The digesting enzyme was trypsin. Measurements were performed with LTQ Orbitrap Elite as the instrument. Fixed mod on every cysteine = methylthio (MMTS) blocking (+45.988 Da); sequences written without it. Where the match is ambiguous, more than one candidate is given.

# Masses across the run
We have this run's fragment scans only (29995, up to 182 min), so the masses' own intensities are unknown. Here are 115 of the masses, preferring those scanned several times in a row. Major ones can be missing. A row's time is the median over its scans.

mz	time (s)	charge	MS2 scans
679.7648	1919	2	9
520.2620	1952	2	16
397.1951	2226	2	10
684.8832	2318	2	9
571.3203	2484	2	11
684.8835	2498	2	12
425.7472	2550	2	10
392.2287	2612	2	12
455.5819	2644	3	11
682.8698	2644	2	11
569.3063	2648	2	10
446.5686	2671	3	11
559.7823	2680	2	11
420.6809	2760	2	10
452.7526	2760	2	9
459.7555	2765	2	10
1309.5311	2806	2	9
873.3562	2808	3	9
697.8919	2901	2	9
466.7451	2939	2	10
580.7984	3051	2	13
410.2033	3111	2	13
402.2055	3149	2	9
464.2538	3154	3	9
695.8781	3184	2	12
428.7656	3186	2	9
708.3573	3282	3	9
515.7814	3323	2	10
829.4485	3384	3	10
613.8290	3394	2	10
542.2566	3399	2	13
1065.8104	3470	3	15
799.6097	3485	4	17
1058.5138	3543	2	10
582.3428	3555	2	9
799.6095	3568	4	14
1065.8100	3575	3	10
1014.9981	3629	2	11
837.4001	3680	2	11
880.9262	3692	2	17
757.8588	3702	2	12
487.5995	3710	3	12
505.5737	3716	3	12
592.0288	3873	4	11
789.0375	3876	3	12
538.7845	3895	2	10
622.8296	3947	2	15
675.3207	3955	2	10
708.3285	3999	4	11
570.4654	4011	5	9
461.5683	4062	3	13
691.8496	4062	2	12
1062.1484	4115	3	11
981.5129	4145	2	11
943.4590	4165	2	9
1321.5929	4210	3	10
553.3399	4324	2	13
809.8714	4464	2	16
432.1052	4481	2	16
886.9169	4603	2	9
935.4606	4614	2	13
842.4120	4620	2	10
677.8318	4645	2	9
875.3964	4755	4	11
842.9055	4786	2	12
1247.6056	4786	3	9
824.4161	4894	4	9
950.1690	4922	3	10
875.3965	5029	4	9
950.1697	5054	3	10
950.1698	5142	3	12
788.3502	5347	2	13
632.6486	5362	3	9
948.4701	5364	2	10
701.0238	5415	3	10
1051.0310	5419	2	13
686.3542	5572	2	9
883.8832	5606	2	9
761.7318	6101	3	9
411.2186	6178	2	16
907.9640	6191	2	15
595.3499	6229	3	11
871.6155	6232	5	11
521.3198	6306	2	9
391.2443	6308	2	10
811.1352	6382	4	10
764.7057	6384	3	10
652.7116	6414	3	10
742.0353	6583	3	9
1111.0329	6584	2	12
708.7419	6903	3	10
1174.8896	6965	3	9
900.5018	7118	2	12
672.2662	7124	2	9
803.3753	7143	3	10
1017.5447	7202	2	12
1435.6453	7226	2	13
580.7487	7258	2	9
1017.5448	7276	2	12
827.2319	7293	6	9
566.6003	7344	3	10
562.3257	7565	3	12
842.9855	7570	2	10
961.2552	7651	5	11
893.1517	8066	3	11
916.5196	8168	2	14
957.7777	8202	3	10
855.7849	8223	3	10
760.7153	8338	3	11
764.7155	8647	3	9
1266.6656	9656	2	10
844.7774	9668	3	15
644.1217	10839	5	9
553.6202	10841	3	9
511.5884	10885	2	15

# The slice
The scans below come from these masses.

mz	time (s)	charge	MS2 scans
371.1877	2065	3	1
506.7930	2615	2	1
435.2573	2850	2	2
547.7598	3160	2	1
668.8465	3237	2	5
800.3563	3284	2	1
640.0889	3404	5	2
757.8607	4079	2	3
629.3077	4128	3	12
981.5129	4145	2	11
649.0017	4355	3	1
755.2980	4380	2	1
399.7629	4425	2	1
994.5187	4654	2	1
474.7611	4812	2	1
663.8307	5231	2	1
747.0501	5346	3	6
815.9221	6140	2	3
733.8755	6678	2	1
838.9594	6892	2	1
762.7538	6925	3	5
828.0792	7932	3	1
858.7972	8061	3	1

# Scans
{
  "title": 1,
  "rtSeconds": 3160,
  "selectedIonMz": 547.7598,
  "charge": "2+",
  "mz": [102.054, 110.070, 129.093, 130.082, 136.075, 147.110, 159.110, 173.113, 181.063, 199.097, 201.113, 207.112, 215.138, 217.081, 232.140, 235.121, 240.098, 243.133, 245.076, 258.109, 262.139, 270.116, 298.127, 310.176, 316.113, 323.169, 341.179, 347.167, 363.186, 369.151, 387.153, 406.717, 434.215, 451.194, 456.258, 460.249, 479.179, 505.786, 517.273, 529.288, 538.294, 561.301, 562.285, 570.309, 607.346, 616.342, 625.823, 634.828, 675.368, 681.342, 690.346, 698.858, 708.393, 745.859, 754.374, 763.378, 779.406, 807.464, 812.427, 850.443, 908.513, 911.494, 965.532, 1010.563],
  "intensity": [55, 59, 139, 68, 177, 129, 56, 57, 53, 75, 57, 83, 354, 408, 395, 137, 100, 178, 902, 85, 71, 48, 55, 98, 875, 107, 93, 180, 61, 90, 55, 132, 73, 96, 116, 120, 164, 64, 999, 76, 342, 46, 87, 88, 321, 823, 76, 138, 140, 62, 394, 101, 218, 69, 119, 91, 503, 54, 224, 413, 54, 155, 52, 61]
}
Interpretation: DEAYVGLN(+0.98)GR, probability 99%
Labelled peaks:
102.054 → E immonium
136.075 → Y immonium
217.081 → a2+
232.140 → y2+
245.076 → b2+
316.113 → b3+
347.167 → y3+
460.249 → y4+
479.179 → b4+
517.273 → y5+
616.342 → y6+
779.406 → y7+
850.443 → y8+

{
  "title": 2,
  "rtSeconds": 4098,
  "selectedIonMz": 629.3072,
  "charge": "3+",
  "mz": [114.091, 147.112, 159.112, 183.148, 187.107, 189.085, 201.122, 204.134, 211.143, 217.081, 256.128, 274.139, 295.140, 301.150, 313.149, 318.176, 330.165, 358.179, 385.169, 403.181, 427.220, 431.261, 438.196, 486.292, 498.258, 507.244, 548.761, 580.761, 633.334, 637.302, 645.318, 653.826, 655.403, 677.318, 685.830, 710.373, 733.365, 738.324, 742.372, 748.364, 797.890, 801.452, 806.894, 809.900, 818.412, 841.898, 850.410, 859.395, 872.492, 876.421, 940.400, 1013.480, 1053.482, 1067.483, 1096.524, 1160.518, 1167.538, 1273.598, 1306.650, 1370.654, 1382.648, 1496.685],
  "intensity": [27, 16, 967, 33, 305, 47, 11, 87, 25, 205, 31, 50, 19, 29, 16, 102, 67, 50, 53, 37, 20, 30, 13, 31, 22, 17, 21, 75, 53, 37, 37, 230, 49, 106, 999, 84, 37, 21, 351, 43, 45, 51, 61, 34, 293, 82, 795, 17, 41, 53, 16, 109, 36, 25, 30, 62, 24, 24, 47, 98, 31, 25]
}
Interpretation: VDSTIPFEFMMLVNDK, probability 80% or another sequence or form, probability 20%
Labelled peaks:
147.112 → y1+
183.148 → int IP-CO
187.107 → a2+
211.143 → int IP
274.139 → a3+
385.169 → b4-H2O+
403.181 → b4+
498.258 → b5-H2O+
637.302 → y10++
677.318 → y11-NH3++
685.830 → y11++
733.365 → y12-H2O++
742.372 → y12++
850.410 → y7+
1167.538 → b10+
1273.598 → y10+
1370.654 → y11+

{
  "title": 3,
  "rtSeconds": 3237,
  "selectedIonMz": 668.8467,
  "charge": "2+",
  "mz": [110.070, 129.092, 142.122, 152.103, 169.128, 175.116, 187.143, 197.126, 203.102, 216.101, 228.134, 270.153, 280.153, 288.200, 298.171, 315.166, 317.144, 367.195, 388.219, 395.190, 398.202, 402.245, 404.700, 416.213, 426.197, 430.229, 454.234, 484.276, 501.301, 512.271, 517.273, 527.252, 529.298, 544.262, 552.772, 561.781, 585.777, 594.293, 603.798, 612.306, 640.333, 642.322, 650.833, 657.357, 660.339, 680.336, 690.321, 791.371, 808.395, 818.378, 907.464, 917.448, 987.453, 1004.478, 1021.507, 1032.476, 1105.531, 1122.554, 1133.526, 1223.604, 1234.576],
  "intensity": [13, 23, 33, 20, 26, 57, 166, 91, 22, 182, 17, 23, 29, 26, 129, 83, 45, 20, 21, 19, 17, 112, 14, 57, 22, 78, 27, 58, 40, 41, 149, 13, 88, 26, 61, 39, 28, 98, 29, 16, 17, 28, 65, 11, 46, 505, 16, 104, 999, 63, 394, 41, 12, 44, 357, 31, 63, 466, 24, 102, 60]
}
Interpretation: LTTNVQYDNIR, probability 99%
Labelled peaks:
187.143 → a2+
197.126 → b2-H2O+
203.102 → int TT
228.134 → int VQ
288.200 → y2+
315.166 → int TNV
317.144 → int TTN
402.245 → y3+
404.700 → y6++
416.213 → int TTNV
430.229 → b4+
454.234 → y7++
501.301 → a5+
512.271 → b5-NH3+
517.273 → y4+
529.298 → b5+
552.772 → y9-H2O++
561.781 → y9++
612.306 → y10++
640.333 → b6-NH3+
657.357 → b6+
660.339 → prec-NH3++
680.336 → y5+
791.371 → y6-NH3+
808.395 → y6+
907.464 → y7+
1004.478 → y8-NH3+
1021.507 → y8+
1105.531 → y9-NH3+
1122.554 → y9+
1223.604 → y10+

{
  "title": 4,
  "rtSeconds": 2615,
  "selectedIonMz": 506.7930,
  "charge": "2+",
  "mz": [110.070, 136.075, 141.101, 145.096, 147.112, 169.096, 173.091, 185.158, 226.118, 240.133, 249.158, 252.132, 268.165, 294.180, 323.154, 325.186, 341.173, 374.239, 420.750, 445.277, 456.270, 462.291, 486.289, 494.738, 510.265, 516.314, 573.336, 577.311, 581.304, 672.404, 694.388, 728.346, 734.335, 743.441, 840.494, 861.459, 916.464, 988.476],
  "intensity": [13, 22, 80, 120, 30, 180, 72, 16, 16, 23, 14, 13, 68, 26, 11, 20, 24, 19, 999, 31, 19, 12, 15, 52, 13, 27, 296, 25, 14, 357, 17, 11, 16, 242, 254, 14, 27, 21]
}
Interpretation: TAPAVGAAGGLK, probability 99%
Labelled peaks:
141.101 → int AP-CO
145.096 → a2+
147.112 → y1+
169.096 → int AP
173.091 → b2+
240.133 → int APA
252.132 → b3-H2O+
268.165 → int PAV
325.186 → int PAVG
374.239 → y4+
420.750 → y10++
445.277 → y5+
456.270 → y11++
516.314 → y6+
573.336 → y7+
672.404 → y8+
743.441 → y9+
840.494 → y10+

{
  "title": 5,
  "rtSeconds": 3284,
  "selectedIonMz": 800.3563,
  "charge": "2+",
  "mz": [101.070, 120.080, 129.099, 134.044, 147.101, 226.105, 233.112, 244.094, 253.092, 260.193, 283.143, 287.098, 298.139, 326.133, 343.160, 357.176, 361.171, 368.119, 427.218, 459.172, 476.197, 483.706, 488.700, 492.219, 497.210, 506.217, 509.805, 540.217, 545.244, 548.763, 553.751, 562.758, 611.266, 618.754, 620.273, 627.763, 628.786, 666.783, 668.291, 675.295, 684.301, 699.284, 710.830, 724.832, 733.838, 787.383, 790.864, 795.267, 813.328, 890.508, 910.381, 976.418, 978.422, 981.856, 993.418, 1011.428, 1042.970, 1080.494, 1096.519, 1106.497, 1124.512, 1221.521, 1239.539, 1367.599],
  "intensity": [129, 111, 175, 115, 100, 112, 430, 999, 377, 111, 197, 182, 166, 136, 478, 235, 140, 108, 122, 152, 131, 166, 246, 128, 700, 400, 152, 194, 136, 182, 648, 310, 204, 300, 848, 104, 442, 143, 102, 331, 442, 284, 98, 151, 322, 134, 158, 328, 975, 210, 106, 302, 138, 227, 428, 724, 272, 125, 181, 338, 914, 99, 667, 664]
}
Interpretation: unidentified

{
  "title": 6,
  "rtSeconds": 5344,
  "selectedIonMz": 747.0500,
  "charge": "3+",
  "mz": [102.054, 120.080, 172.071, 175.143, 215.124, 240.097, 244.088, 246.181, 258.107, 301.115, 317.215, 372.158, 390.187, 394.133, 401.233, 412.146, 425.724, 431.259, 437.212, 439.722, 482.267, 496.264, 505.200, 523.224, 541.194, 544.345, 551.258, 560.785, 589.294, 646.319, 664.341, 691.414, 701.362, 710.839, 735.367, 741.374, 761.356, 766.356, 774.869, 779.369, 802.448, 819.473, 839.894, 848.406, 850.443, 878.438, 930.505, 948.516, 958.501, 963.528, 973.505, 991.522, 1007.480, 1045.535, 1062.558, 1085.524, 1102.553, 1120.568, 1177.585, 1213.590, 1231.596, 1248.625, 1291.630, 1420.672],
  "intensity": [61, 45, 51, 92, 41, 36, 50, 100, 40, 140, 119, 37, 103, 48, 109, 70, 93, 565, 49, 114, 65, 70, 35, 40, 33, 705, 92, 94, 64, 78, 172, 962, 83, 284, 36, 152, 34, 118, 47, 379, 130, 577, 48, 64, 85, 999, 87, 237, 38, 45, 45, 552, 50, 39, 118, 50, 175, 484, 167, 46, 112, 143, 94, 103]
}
Interpretation: NKDGHINVQELGDVM(+15.99)KQLGK, probability 75% or NKDGHINVQLEGDVM(+15.99)KQLGK, probability 15%
The order of two neighbouring residues is in doubt.
Labelled peaks (first sequence):
102.054 → E immonium
317.215 → y3+
390.187 → b7++
439.722 → b8++
496.264 → y9++
710.839 → b13++
741.374 → prec-NH3+++
761.356 → b7-H2O+
779.369 → b7+
802.448 → y7-NH3+
819.473 → y7+
850.443 → a8+
878.438 → b8+
973.505 → y9-H2O+
991.522 → y9+
1231.596 → b11-NH3+
1248.625 → b11+
1420.672 → b13+

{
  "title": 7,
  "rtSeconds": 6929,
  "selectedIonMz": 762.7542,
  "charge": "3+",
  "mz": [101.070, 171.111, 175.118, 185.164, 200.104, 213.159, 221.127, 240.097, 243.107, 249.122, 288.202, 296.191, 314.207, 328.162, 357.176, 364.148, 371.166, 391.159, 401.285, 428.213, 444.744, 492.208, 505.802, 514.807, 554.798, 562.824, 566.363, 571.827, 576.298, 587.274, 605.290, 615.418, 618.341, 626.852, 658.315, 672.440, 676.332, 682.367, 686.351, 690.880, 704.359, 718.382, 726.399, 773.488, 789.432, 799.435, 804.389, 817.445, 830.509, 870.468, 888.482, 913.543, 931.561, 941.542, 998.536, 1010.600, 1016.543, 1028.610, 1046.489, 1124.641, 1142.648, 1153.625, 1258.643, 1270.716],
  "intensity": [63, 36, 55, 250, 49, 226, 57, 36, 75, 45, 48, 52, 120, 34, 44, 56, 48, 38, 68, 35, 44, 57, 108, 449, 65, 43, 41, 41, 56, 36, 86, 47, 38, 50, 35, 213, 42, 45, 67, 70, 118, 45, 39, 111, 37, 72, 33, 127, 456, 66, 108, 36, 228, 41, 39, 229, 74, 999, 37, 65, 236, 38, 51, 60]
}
Interpretation: VLTFDQLAQQNPTGTGTILLR, probability 99%
Labelled peaks:
101.070 → Q immonium
175.118 → y1+
185.164 → a2+
200.104 → int AQ
213.159 → b2+
221.127 → int TF-CO
243.107 → int QN
249.122 → int TF
288.202 → y2+
296.191 → b3-H2O+
314.207 → b3+
328.162 → int AQQ
357.176 → int DQL
364.148 → int TFD
371.166 → int QQN
391.159 → int FDQ
401.285 → y3+
428.213 → int DQLA
492.208 → int TFDQ
505.802 → y10-H2O++
514.807 → y10++
562.824 → y11-H2O++
571.827 → y11++
576.298 → b5+
615.418 → y5+
626.852 → y12-H2O++
672.440 → y6+
686.351 → b6-H2O+
690.880 → y13-H2O++
704.359 → b6+
726.399 → y14-H2O++
773.488 → y7+
799.435 → b7-H2O+
817.445 → b7+
830.509 → y8+
870.468 → b8-H2O+
888.482 → b8+
913.543 → y9-H2O+
931.561 → y9+
998.536 → b9-H2O+
1010.600 → y10-H2O+
1016.543 → b9+
1028.610 → y10+
1124.641 → y11-H2O+
1142.648 → y11+
1258.643 → b11+
1270.716 → y12+

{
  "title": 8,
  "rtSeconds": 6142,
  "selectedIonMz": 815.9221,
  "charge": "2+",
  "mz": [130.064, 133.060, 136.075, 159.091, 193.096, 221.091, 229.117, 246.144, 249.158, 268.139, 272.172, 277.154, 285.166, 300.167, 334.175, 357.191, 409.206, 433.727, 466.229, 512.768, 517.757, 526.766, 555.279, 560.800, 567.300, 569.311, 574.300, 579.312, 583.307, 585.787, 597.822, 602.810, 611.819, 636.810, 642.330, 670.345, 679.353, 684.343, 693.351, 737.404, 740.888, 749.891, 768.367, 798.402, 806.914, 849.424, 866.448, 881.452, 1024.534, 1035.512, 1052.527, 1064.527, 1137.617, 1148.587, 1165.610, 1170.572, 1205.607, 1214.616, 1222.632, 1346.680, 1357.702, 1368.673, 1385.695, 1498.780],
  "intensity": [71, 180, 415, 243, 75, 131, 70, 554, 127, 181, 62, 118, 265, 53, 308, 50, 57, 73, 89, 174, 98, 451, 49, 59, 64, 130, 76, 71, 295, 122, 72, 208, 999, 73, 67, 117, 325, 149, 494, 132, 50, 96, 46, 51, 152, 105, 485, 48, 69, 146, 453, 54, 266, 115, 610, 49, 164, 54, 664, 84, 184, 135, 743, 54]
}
Interpretation: QRPGQGLEWIGYIN, probability 99%
Labelled peaks:
133.060 → y1+
136.075 → Y immonium
159.091 → W immonium
193.096 → int GY-CO
221.091 → int GY
229.117 → y2-NH3+
246.144 → y2+
249.158 → int YI-CO
268.139 → b2-NH3+
277.154 → int YI
285.166 → b2+
334.175 → int IGY
357.191 → int WIG
409.206 → y3+
433.727 → b8++
466.229 → y4+
517.757 → b9-H2O++
526.766 → b9++
567.300 → b5+
574.300 → b10-H2O++
579.312 → y5+
583.307 → b10++
602.810 → b11-H2O++
611.819 → b11++
684.343 → b12-H2O++
693.351 → b12++
737.404 → b7+
740.888 → b13-H2O++
749.891 → b13++
806.914 → prec-H2O++
849.424 → b8-NH3+
866.448 → b8+
1024.534 → a9+
1052.527 → b9+
1137.617 → a10+
1148.587 → b10-NH3+
1165.610 → b10+
1205.607 → b11-NH3+
1222.632 → b11+
1346.680 → y12+
1357.702 → a12+
1368.673 → b12-NH3+
1385.695 → b12+
1498.780 → b13+

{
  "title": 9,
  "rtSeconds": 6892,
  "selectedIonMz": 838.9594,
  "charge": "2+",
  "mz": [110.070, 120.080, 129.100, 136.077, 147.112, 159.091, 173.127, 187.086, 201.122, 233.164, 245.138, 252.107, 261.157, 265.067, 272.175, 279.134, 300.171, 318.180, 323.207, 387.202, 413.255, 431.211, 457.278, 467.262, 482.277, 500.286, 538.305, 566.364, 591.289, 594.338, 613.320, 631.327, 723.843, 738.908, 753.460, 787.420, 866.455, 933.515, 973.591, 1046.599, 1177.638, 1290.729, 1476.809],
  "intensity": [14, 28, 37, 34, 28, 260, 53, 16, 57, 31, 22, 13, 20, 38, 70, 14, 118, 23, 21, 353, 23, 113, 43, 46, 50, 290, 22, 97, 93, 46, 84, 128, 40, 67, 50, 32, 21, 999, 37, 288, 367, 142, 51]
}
Interpretation: SIWLMIPEIHNPVK, probability 99%
Labelled peaks:
110.070 → H immonium
147.112 → y1+
159.091 → W immonium
173.127 → a2+
201.122 → b2+
252.107 → int HN
272.175 → int IW-CO
300.171 → int IW
387.202 → b3+
413.255 → int IWL
431.211 → int WLM
457.278 → y4+
467.262 → y8++
482.277 → b4-H2O+
500.286 → b4+
591.289 → int PEIHN
594.338 → y5+
613.320 → b5-H2O+
631.327 → b5+
738.908 → y12++
933.515 → y8+
1046.599 → y9+
1177.638 → y10+
1290.729 → y11+
1476.809 → y12+

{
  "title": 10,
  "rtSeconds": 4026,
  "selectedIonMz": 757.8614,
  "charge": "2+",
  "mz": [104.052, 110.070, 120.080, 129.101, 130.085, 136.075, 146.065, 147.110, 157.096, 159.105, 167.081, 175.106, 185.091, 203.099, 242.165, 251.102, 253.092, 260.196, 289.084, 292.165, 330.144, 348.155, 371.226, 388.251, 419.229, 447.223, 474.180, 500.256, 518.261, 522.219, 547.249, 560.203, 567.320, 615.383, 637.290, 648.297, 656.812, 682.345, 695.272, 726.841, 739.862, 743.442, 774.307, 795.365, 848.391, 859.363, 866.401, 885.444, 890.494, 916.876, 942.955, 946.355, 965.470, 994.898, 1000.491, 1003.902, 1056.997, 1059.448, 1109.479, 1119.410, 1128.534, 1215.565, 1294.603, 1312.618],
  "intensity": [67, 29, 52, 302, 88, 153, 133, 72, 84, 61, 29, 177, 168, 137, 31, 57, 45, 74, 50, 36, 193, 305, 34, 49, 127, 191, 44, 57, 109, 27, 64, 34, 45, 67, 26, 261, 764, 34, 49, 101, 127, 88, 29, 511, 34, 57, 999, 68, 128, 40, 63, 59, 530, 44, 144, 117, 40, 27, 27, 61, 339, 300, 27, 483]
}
Interpretation: TTPSYVAFTENER, probability 99%
Labelled peaks:
120.080 → F immonium
136.075 → Y immonium
175.106 → a2+
185.091 → b2-H2O+
251.102 → int SY
330.144 → int PSY-H2O
348.155 → int PSY
419.229 → int VAFT
447.223 → int PSYV
474.180 → int TENE
518.261 → int PSYVA
547.249 → y4+
648.297 → y5+
656.812 → y11++
795.365 → y6+
848.391 → y7-H2O+
866.401 → y7+
965.470 → y8+
1128.534 → y9+
1215.565 → y10+
1294.603 → y11-H2O+
1312.618 → y11+

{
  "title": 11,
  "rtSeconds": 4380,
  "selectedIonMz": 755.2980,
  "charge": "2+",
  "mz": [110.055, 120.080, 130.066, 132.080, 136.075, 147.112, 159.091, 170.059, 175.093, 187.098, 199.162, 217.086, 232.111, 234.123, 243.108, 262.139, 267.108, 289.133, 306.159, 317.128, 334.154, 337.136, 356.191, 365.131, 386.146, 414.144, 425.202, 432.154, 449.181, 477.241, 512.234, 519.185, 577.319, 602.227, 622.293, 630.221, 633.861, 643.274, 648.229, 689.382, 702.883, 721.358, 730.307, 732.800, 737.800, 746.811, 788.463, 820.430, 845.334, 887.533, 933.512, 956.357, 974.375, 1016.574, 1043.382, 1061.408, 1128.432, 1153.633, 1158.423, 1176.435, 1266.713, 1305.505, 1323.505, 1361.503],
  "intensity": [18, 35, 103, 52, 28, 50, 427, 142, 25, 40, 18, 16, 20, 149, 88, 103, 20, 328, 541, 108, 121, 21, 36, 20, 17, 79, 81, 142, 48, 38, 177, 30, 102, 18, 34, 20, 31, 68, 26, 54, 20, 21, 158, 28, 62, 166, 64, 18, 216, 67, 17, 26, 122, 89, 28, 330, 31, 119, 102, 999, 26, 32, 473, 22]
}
Interpretation: WFDSEDSMSYDK, probability 99%
Labelled peaks:
120.080 → F immonium
136.075 → Y immonium
147.112 → y1+
159.091 → W immonium
262.139 → y2+
306.159 → a2+
334.154 → b2+
425.202 → y3+
449.181 → b3+
512.234 → y4+
643.274 → y5+
730.307 → y6+
845.334 → y7+
956.357 → y8-H2O+
974.375 → y8+
1061.408 → y9+
1158.423 → y10-H2O+
1176.435 → y10+
1323.505 → y11+

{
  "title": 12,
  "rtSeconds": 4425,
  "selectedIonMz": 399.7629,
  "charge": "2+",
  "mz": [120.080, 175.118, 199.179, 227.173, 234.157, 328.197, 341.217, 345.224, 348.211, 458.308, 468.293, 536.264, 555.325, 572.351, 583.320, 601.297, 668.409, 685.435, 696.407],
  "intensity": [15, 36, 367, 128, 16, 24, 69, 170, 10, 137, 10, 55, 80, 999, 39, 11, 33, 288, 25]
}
Interpretation: LLNIGLR, probability 99%
Labelled peaks:
175.118 → y1+
199.179 → a2+
227.173 → b2+
328.197 → y3-NH3+
341.217 → b3+
345.224 → y3+
458.308 → y4+
555.325 → y5-NH3+
572.351 → y5+
668.409 → y6-NH3+
685.435 → y6+

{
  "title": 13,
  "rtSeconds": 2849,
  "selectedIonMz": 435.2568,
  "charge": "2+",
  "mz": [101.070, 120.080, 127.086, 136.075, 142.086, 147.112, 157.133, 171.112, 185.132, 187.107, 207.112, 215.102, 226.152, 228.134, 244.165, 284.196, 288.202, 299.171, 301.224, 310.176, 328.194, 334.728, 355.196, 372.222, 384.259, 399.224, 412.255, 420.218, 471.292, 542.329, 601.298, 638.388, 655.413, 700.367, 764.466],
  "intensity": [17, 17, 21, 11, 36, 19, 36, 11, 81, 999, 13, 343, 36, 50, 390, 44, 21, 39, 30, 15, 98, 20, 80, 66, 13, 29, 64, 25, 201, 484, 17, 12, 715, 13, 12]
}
Interpretation: DVLAVQPK, probability 99%
Labelled peaks:
101.070 → Q immonium
147.112 → y1+
171.112 → int AV
187.107 → a2+
215.102 → b2+
228.134 → int VQ
244.165 → y2+
284.196 → int VLA
299.171 → int AVQ
310.176 → b3-H2O+
355.196 → y3-NH3+
372.222 → y3+
399.224 → b4+
412.255 → int LAVQ
471.292 → y4+
542.329 → y5+
638.388 → y6-NH3+
655.413 → y6+

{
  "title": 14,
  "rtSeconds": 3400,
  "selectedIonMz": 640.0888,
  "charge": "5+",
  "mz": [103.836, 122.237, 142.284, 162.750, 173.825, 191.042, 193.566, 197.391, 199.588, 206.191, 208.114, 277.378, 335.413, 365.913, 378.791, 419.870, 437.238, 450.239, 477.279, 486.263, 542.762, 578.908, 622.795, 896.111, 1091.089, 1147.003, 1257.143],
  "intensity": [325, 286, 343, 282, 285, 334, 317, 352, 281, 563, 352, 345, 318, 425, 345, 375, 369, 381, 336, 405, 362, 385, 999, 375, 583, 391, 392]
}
Interpretation: no confident match

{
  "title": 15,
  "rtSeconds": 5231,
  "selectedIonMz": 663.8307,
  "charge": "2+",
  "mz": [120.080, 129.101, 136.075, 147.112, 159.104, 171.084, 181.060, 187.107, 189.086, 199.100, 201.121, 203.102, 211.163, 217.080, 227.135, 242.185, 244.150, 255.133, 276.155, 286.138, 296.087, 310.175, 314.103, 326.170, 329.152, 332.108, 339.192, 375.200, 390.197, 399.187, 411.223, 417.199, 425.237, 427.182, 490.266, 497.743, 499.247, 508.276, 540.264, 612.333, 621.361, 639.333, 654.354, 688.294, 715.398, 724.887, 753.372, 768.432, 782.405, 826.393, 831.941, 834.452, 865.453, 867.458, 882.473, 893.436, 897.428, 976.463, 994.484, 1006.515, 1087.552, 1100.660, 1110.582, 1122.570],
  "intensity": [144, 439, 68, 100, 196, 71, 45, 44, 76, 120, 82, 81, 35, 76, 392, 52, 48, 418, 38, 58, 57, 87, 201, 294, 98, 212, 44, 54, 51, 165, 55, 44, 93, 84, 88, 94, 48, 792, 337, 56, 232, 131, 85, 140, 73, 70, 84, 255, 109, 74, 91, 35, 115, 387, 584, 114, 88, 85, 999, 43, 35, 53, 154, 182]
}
Interpretation: ESDINFLPTYK, probability 99%
Labelled peaks:
120.080 → F immonium
129.101 → y1-H2O+
136.075 → Y immonium
147.112 → y1+
189.086 → a2+
217.080 → b2+
310.175 → y2+
314.103 → b3-H2O+
332.108 → b3+
375.200 → int INF
411.223 → y3+
427.182 → b4-H2O+
490.266 → y4-H2O+
508.276 → y4+
621.361 → y5+
688.294 → b6-H2O+
768.432 → y6+
865.453 → y7-NH3+
882.473 → y7+
1110.582 → y9+

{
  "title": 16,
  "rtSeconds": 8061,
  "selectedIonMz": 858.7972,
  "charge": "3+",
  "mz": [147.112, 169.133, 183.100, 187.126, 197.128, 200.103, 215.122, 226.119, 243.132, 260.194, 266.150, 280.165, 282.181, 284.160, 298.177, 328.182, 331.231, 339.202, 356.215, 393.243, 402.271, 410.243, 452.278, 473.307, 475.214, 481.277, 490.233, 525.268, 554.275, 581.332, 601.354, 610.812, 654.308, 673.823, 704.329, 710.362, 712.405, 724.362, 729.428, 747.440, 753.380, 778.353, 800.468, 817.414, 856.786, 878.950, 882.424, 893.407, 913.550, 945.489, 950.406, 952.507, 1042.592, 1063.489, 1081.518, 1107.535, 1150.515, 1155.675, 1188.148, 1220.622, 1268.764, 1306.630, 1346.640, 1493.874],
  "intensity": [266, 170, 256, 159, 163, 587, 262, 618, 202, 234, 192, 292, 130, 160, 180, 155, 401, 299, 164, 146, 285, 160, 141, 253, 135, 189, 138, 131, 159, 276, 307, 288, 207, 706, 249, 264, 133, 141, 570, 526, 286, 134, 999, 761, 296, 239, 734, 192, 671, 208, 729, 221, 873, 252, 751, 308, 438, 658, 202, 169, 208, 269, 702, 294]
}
Interpretation: AQPLANEEVEPQILELAQQAAALK, probability 99%
Labelled peaks:
147.112 → y1+
200.103 → b2+
226.119 → int QP
260.194 → y2+
282.181 → int PLA
331.231 → y3+
339.202 → int QPL
402.271 → y4+
410.243 → b4+
473.307 → y5+
481.277 → b5+
525.268 → int PLANE
581.332 → int PQILE
654.308 → int PLANEE
712.405 → y7-NH3+
724.362 → b7+
729.428 → y7+
747.440 → y14++
800.468 → y8+
913.550 → y9+
1042.592 → y10+
1081.518 → b10+
1155.675 → y11+
1188.148 → y22++
1268.764 → y12+
1306.630 → b12+
1493.874 → y14+

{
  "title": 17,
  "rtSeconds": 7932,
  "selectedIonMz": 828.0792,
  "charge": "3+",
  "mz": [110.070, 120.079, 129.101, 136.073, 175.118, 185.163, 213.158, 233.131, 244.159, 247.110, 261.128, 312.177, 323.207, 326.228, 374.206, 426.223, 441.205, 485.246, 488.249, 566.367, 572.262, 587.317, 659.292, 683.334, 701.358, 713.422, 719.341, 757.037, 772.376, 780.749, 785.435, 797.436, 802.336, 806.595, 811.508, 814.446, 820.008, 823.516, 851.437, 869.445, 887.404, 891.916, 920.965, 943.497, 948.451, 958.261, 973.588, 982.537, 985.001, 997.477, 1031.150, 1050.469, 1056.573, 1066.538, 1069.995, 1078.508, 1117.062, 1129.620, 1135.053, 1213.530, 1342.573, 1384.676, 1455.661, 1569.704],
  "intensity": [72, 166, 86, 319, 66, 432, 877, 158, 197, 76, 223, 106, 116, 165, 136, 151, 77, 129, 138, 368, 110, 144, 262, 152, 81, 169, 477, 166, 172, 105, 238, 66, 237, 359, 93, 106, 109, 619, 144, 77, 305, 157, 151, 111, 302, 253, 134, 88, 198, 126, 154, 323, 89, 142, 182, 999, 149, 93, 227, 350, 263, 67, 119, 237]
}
Interpretation: LVLPYLNVNLEYYDLSMEHR via the M+1 peak, probability 90%
Labelled peaks:
110.070 → H immonium
136.073 → Y immonium
175.118 → y1+
185.163 → a2+
213.158 → b2+
312.177 → y2+
374.206 → int LPY
488.249 → int PYLN
572.262 → y4+
587.317 → int PYLNV
659.292 → y5+
701.358 → int PYLNVN
719.341 → y17+++
757.037 → y18+++
772.376 → y6+
887.404 → y7+
891.916 → y14++
948.451 → y15++
1050.469 → y8+
1069.995 → y17-NH3++
1078.508 → y17++
1135.053 → y18++
1213.530 → y9+
1342.573 → y10+
1455.661 → y11+
1569.704 → y12+

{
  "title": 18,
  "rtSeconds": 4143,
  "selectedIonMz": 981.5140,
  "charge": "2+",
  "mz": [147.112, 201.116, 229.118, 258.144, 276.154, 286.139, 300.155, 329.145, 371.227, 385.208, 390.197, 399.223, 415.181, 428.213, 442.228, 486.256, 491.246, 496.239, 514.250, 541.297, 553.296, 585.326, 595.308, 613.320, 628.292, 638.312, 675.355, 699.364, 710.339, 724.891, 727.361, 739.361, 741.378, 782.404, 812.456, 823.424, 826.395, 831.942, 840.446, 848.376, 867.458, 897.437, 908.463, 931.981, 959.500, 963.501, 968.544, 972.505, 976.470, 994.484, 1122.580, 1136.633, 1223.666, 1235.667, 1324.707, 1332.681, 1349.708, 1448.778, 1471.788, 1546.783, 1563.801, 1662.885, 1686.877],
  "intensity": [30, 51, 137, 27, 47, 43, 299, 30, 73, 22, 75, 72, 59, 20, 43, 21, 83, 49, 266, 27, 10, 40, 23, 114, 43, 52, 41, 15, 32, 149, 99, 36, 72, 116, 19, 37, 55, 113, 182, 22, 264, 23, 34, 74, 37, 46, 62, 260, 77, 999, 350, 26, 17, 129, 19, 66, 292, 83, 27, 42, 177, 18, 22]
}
Interpretation: VEAVDVNLKPASTFTNEK, probability 99%
Labelled peaks:
147.112 → y1+
229.118 → b2+
258.144 → y2-H2O+
276.154 → y2+
286.139 → int AVD
300.155 → b3+
329.145 → int DVN
371.227 → a4+
385.208 → int AVDV
390.197 → y3+
399.223 → b4+
415.181 → int EAVD
428.213 → int VDVN
442.228 → int DVNL
486.256 → a5+
491.246 → y4+
496.239 → b5-H2O+
514.250 → b5+
585.326 → a6+
595.308 → b6-H2O+
613.320 → b6+
638.312 → y5+
675.355 → y12++
699.364 → a7+
710.339 → b7-NH3+
724.891 → y13++
727.361 → b7+
739.361 → y6+
782.404 → y14++
812.456 → a8+
823.424 → b8-NH3+
826.395 → y7+
831.942 → y15++
840.446 → b8+
867.458 → y16++
897.437 → y8+
908.463 → b17++
931.981 → y17++
968.544 → b9+
972.505 → prec-H2O++
976.470 → y9-H2O+
994.484 → y9+
1122.580 → y10+
1136.633 → b11+
1223.666 → b12+
1235.667 → y11+
1324.707 → b13+
1332.681 → y12-NH3+
1349.708 → y12+
1448.778 → y13+
1471.788 → b14+
1546.783 → y14-NH3+
1563.801 → y14+
1662.885 → y15+
1686.877 → b16+

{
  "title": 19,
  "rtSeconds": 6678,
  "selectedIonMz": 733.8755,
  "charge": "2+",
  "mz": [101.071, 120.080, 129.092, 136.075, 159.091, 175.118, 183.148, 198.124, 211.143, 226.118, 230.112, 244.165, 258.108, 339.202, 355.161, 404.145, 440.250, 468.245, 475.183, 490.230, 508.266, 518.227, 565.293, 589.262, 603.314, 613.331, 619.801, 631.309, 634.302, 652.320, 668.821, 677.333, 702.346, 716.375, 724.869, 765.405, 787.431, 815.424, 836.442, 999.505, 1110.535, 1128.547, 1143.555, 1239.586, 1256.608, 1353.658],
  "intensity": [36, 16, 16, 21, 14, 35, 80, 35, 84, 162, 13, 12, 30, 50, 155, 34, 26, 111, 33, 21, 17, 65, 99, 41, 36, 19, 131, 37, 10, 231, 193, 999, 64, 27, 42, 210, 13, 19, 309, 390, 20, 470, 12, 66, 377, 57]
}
Interpretation: LPQEYALSGWFR, probability 50% or LPQEYAISGWFR, probability 50%
Mass alone cannot separate the I and L versions.
Labelled peaks (first sequence):
101.071 → Q immonium
120.080 → F immonium
136.075 → Y immonium
159.091 → W immonium
175.118 → y1+
183.148 → a2+
198.124 → int PQ-CO
211.143 → b2+
226.118 → int PQ
230.112 → int QE-CO
258.108 → int QE
339.202 → b3+
355.161 → int PQE
440.250 → a4+
468.245 → b4+
508.266 → y3+
518.227 → int PQEY
565.293 → y4+
589.262 → int PQEYA
603.314 → a5+
619.801 → y10-H2O++
631.309 → b5+
652.320 → y5+
668.821 → y11-NH3++
677.333 → y11++
702.346 → b6+
724.869 → prec-H2O++
765.405 → y6+
787.431 → a7+
815.424 → b7+
836.442 → y7+
999.505 → y8+
1110.535 → y9-H2O+
1128.547 → y9+
1239.586 → y10-NH3+
1256.608 → y10+
1353.658 → y11+

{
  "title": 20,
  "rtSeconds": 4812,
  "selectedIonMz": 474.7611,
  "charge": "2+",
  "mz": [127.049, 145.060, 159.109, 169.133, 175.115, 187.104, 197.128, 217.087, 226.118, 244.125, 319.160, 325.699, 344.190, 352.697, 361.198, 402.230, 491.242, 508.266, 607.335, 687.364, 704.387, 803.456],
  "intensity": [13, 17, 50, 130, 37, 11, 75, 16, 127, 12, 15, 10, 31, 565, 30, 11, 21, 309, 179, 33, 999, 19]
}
Interpretation: GSVPVFWR via the M+1 peak, probability 99%
Labelled peaks:
127.049 → b2-H2O+
145.060 → b2+
169.133 → int VP-CO
197.128 → int VP
226.118 → b3-H2O+
352.697 → y5++
361.198 → y2+
402.230 → y6++
491.242 → y3-NH3+
508.266 → y3+
607.335 → y4+
687.364 → y5-NH3+
704.387 → y5+
803.456 → y6+

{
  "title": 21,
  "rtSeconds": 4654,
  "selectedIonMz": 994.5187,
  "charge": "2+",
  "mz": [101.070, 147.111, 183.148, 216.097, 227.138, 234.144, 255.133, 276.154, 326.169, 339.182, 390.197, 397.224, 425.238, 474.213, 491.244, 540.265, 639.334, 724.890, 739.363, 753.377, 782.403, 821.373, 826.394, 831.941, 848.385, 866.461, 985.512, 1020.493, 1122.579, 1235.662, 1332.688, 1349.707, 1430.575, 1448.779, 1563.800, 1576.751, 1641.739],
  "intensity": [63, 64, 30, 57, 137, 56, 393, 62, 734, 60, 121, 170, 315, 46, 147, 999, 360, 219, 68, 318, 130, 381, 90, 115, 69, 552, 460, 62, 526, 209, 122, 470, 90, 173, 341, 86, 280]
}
Compared with scan 18, the neutral mass is about 26.01 Da heavier. Shared peaks include that scan's y10+, y11+, y12+, y13+, y13++, y14+, y14++ and y15++. Moved by the same mass: scan 18's b2+ to 255.133, b3+ to 326.169, b4+ to 425.238, b5+ to 540.265, b6+ to 639.334.
Interpretation: (+26.02)-VEAVDVNLKPASTFTNEK, probability 90%
Labelled peaks:
147.111 → y1+
216.097 → int TN
227.138 → a2+
255.133 → b2+
276.154 → y2+
326.169 → b3+
390.197 → y3+
425.238 → b4+
491.244 → y4+
540.265 → b5+
639.334 → b6+
724.890 → y13++
739.363 → y6+
753.377 → b7+
782.403 → y14++
826.394 → y7+
831.941 → y15++
866.461 → b8+
985.512 → prec-H2O++
1122.579 → y10+
1235.662 → y11+
1332.688 → y12-NH3+
1349.707 → y12+
1448.779 → y13+
1563.800 → y14+

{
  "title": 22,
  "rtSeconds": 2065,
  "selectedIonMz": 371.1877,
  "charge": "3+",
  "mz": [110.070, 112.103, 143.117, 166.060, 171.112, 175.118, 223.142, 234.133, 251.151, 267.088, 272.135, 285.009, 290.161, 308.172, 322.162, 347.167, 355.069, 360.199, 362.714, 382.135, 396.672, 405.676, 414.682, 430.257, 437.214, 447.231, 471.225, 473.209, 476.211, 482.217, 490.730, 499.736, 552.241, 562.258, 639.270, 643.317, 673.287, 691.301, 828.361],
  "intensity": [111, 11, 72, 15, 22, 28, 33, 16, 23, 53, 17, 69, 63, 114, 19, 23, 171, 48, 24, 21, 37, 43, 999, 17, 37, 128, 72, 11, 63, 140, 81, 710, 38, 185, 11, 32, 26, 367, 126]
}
Interpretation: LGIHEDSANR, probability 99%
Labelled peaks:
110.070 → H immonium
143.117 → a2+
171.112 → b2+
175.118 → y1+
251.151 → int IH
272.135 → y2-NH3+
308.172 → int GIH
360.199 → y3+
382.135 → int HED
405.676 → y7-H2O++
414.682 → y7++
437.214 → int GIHE
447.231 → y4+
471.225 → y8++
490.730 → y9-H2O++
499.736 → y9++
562.258 → y5+
673.287 → y6-H2O+
691.301 → y6+
828.361 → y7+

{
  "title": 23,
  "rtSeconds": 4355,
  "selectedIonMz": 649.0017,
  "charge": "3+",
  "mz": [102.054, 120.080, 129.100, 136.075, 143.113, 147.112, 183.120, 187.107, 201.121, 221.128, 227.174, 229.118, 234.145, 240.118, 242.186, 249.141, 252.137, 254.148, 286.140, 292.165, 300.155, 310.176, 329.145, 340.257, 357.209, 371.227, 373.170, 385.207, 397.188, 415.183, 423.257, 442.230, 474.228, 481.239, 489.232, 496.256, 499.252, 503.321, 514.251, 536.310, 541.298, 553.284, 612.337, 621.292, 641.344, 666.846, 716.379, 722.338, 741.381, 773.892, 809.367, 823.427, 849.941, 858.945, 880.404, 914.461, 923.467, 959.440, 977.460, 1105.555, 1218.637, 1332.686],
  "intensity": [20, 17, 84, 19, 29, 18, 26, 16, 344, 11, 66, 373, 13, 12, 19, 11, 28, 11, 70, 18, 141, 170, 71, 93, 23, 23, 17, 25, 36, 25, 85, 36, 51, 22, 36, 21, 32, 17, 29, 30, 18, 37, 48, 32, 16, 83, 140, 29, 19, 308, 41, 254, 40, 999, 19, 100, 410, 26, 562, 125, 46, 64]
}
Relative to scan 18, this peptide measures about 17.03 Da lighter. The peaks in common include that scan's b2+, b3+, b5+ and y1+. Moved by the same mass: scan 18's y3+ to 373.170, y5+ to 621.292, y6+ to 722.338, y7+ to 809.367, y8+ to 880.404.
Interpretation: VEAVDVNLKPASTFTN(-17.03)EK, probability 70% or another sequence or form, probability 30%
Labelled peaks:
102.054 → E immonium
120.080 → F immonium
147.112 → y1+
201.121 → a2+
229.118 → b2+
242.186 → int LK
286.140 → int AVD
300.155 → b3+
329.145 → int DVN
373.170 → y3+
385.207 → int AVDV
415.183 → int EAVD
442.230 → int DVNL
489.232 → y9++
514.251 → b5+
553.284 → y10++
612.337 → b12++
621.292 → y5+
666.846 → y12++
716.379 → y13++
722.338 → y6+
773.892 → y14++
809.367 → y7+
823.427 → y15++
849.941 → y16-H2O++
858.945 → y16++
880.404 → y8+
914.461 → y17-H2O++
923.467 → y17++
959.440 → y9-H2O+
977.460 → y9+
1105.555 → y10+
1218.637 → y11+
1332.686 → y12+

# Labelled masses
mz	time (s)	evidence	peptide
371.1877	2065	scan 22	LGIHEDSANR
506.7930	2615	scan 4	TAPAVGAAGGLK
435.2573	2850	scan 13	DVLAVQPK
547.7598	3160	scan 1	DEAYVGLN(+0.98)GR
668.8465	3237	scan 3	LTTNVQYDNIR
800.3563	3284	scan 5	unknown
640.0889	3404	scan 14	unknown
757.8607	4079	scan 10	TTPSYVAFTENER
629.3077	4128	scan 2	VDSTIPFEFMMLVNDK (uncertain)
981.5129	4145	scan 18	VEAVDVNLKPASTFTNEK
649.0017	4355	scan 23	VEAVDVNLKPASTFTN(-17.03)EK (uncertain)
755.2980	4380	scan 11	WFDSEDSMSYDK
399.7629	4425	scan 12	LLNIGLR
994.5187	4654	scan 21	(+26.02)-VEAVDVNLKPASTFTNEK
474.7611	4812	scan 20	GSVPVFWR via the M+1 peak
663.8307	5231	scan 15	ESDINFLPTYK
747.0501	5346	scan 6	NKDGHINVQELGDVM(+15.99)KQLGK (uncertain)
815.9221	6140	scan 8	QRPGQGLEWIGYIN
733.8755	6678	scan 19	LPQEYALSGWFR (I or L uncertain)
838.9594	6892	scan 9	SIWLMIPEIHNPVK
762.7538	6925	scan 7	VLTFDQLAQQNPTGTGTILLR
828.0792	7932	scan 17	LVLPYLNVNLEYYDLSMEHR via the M+1 peak
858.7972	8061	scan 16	AQPLANEEVEPQILELAQQAAALK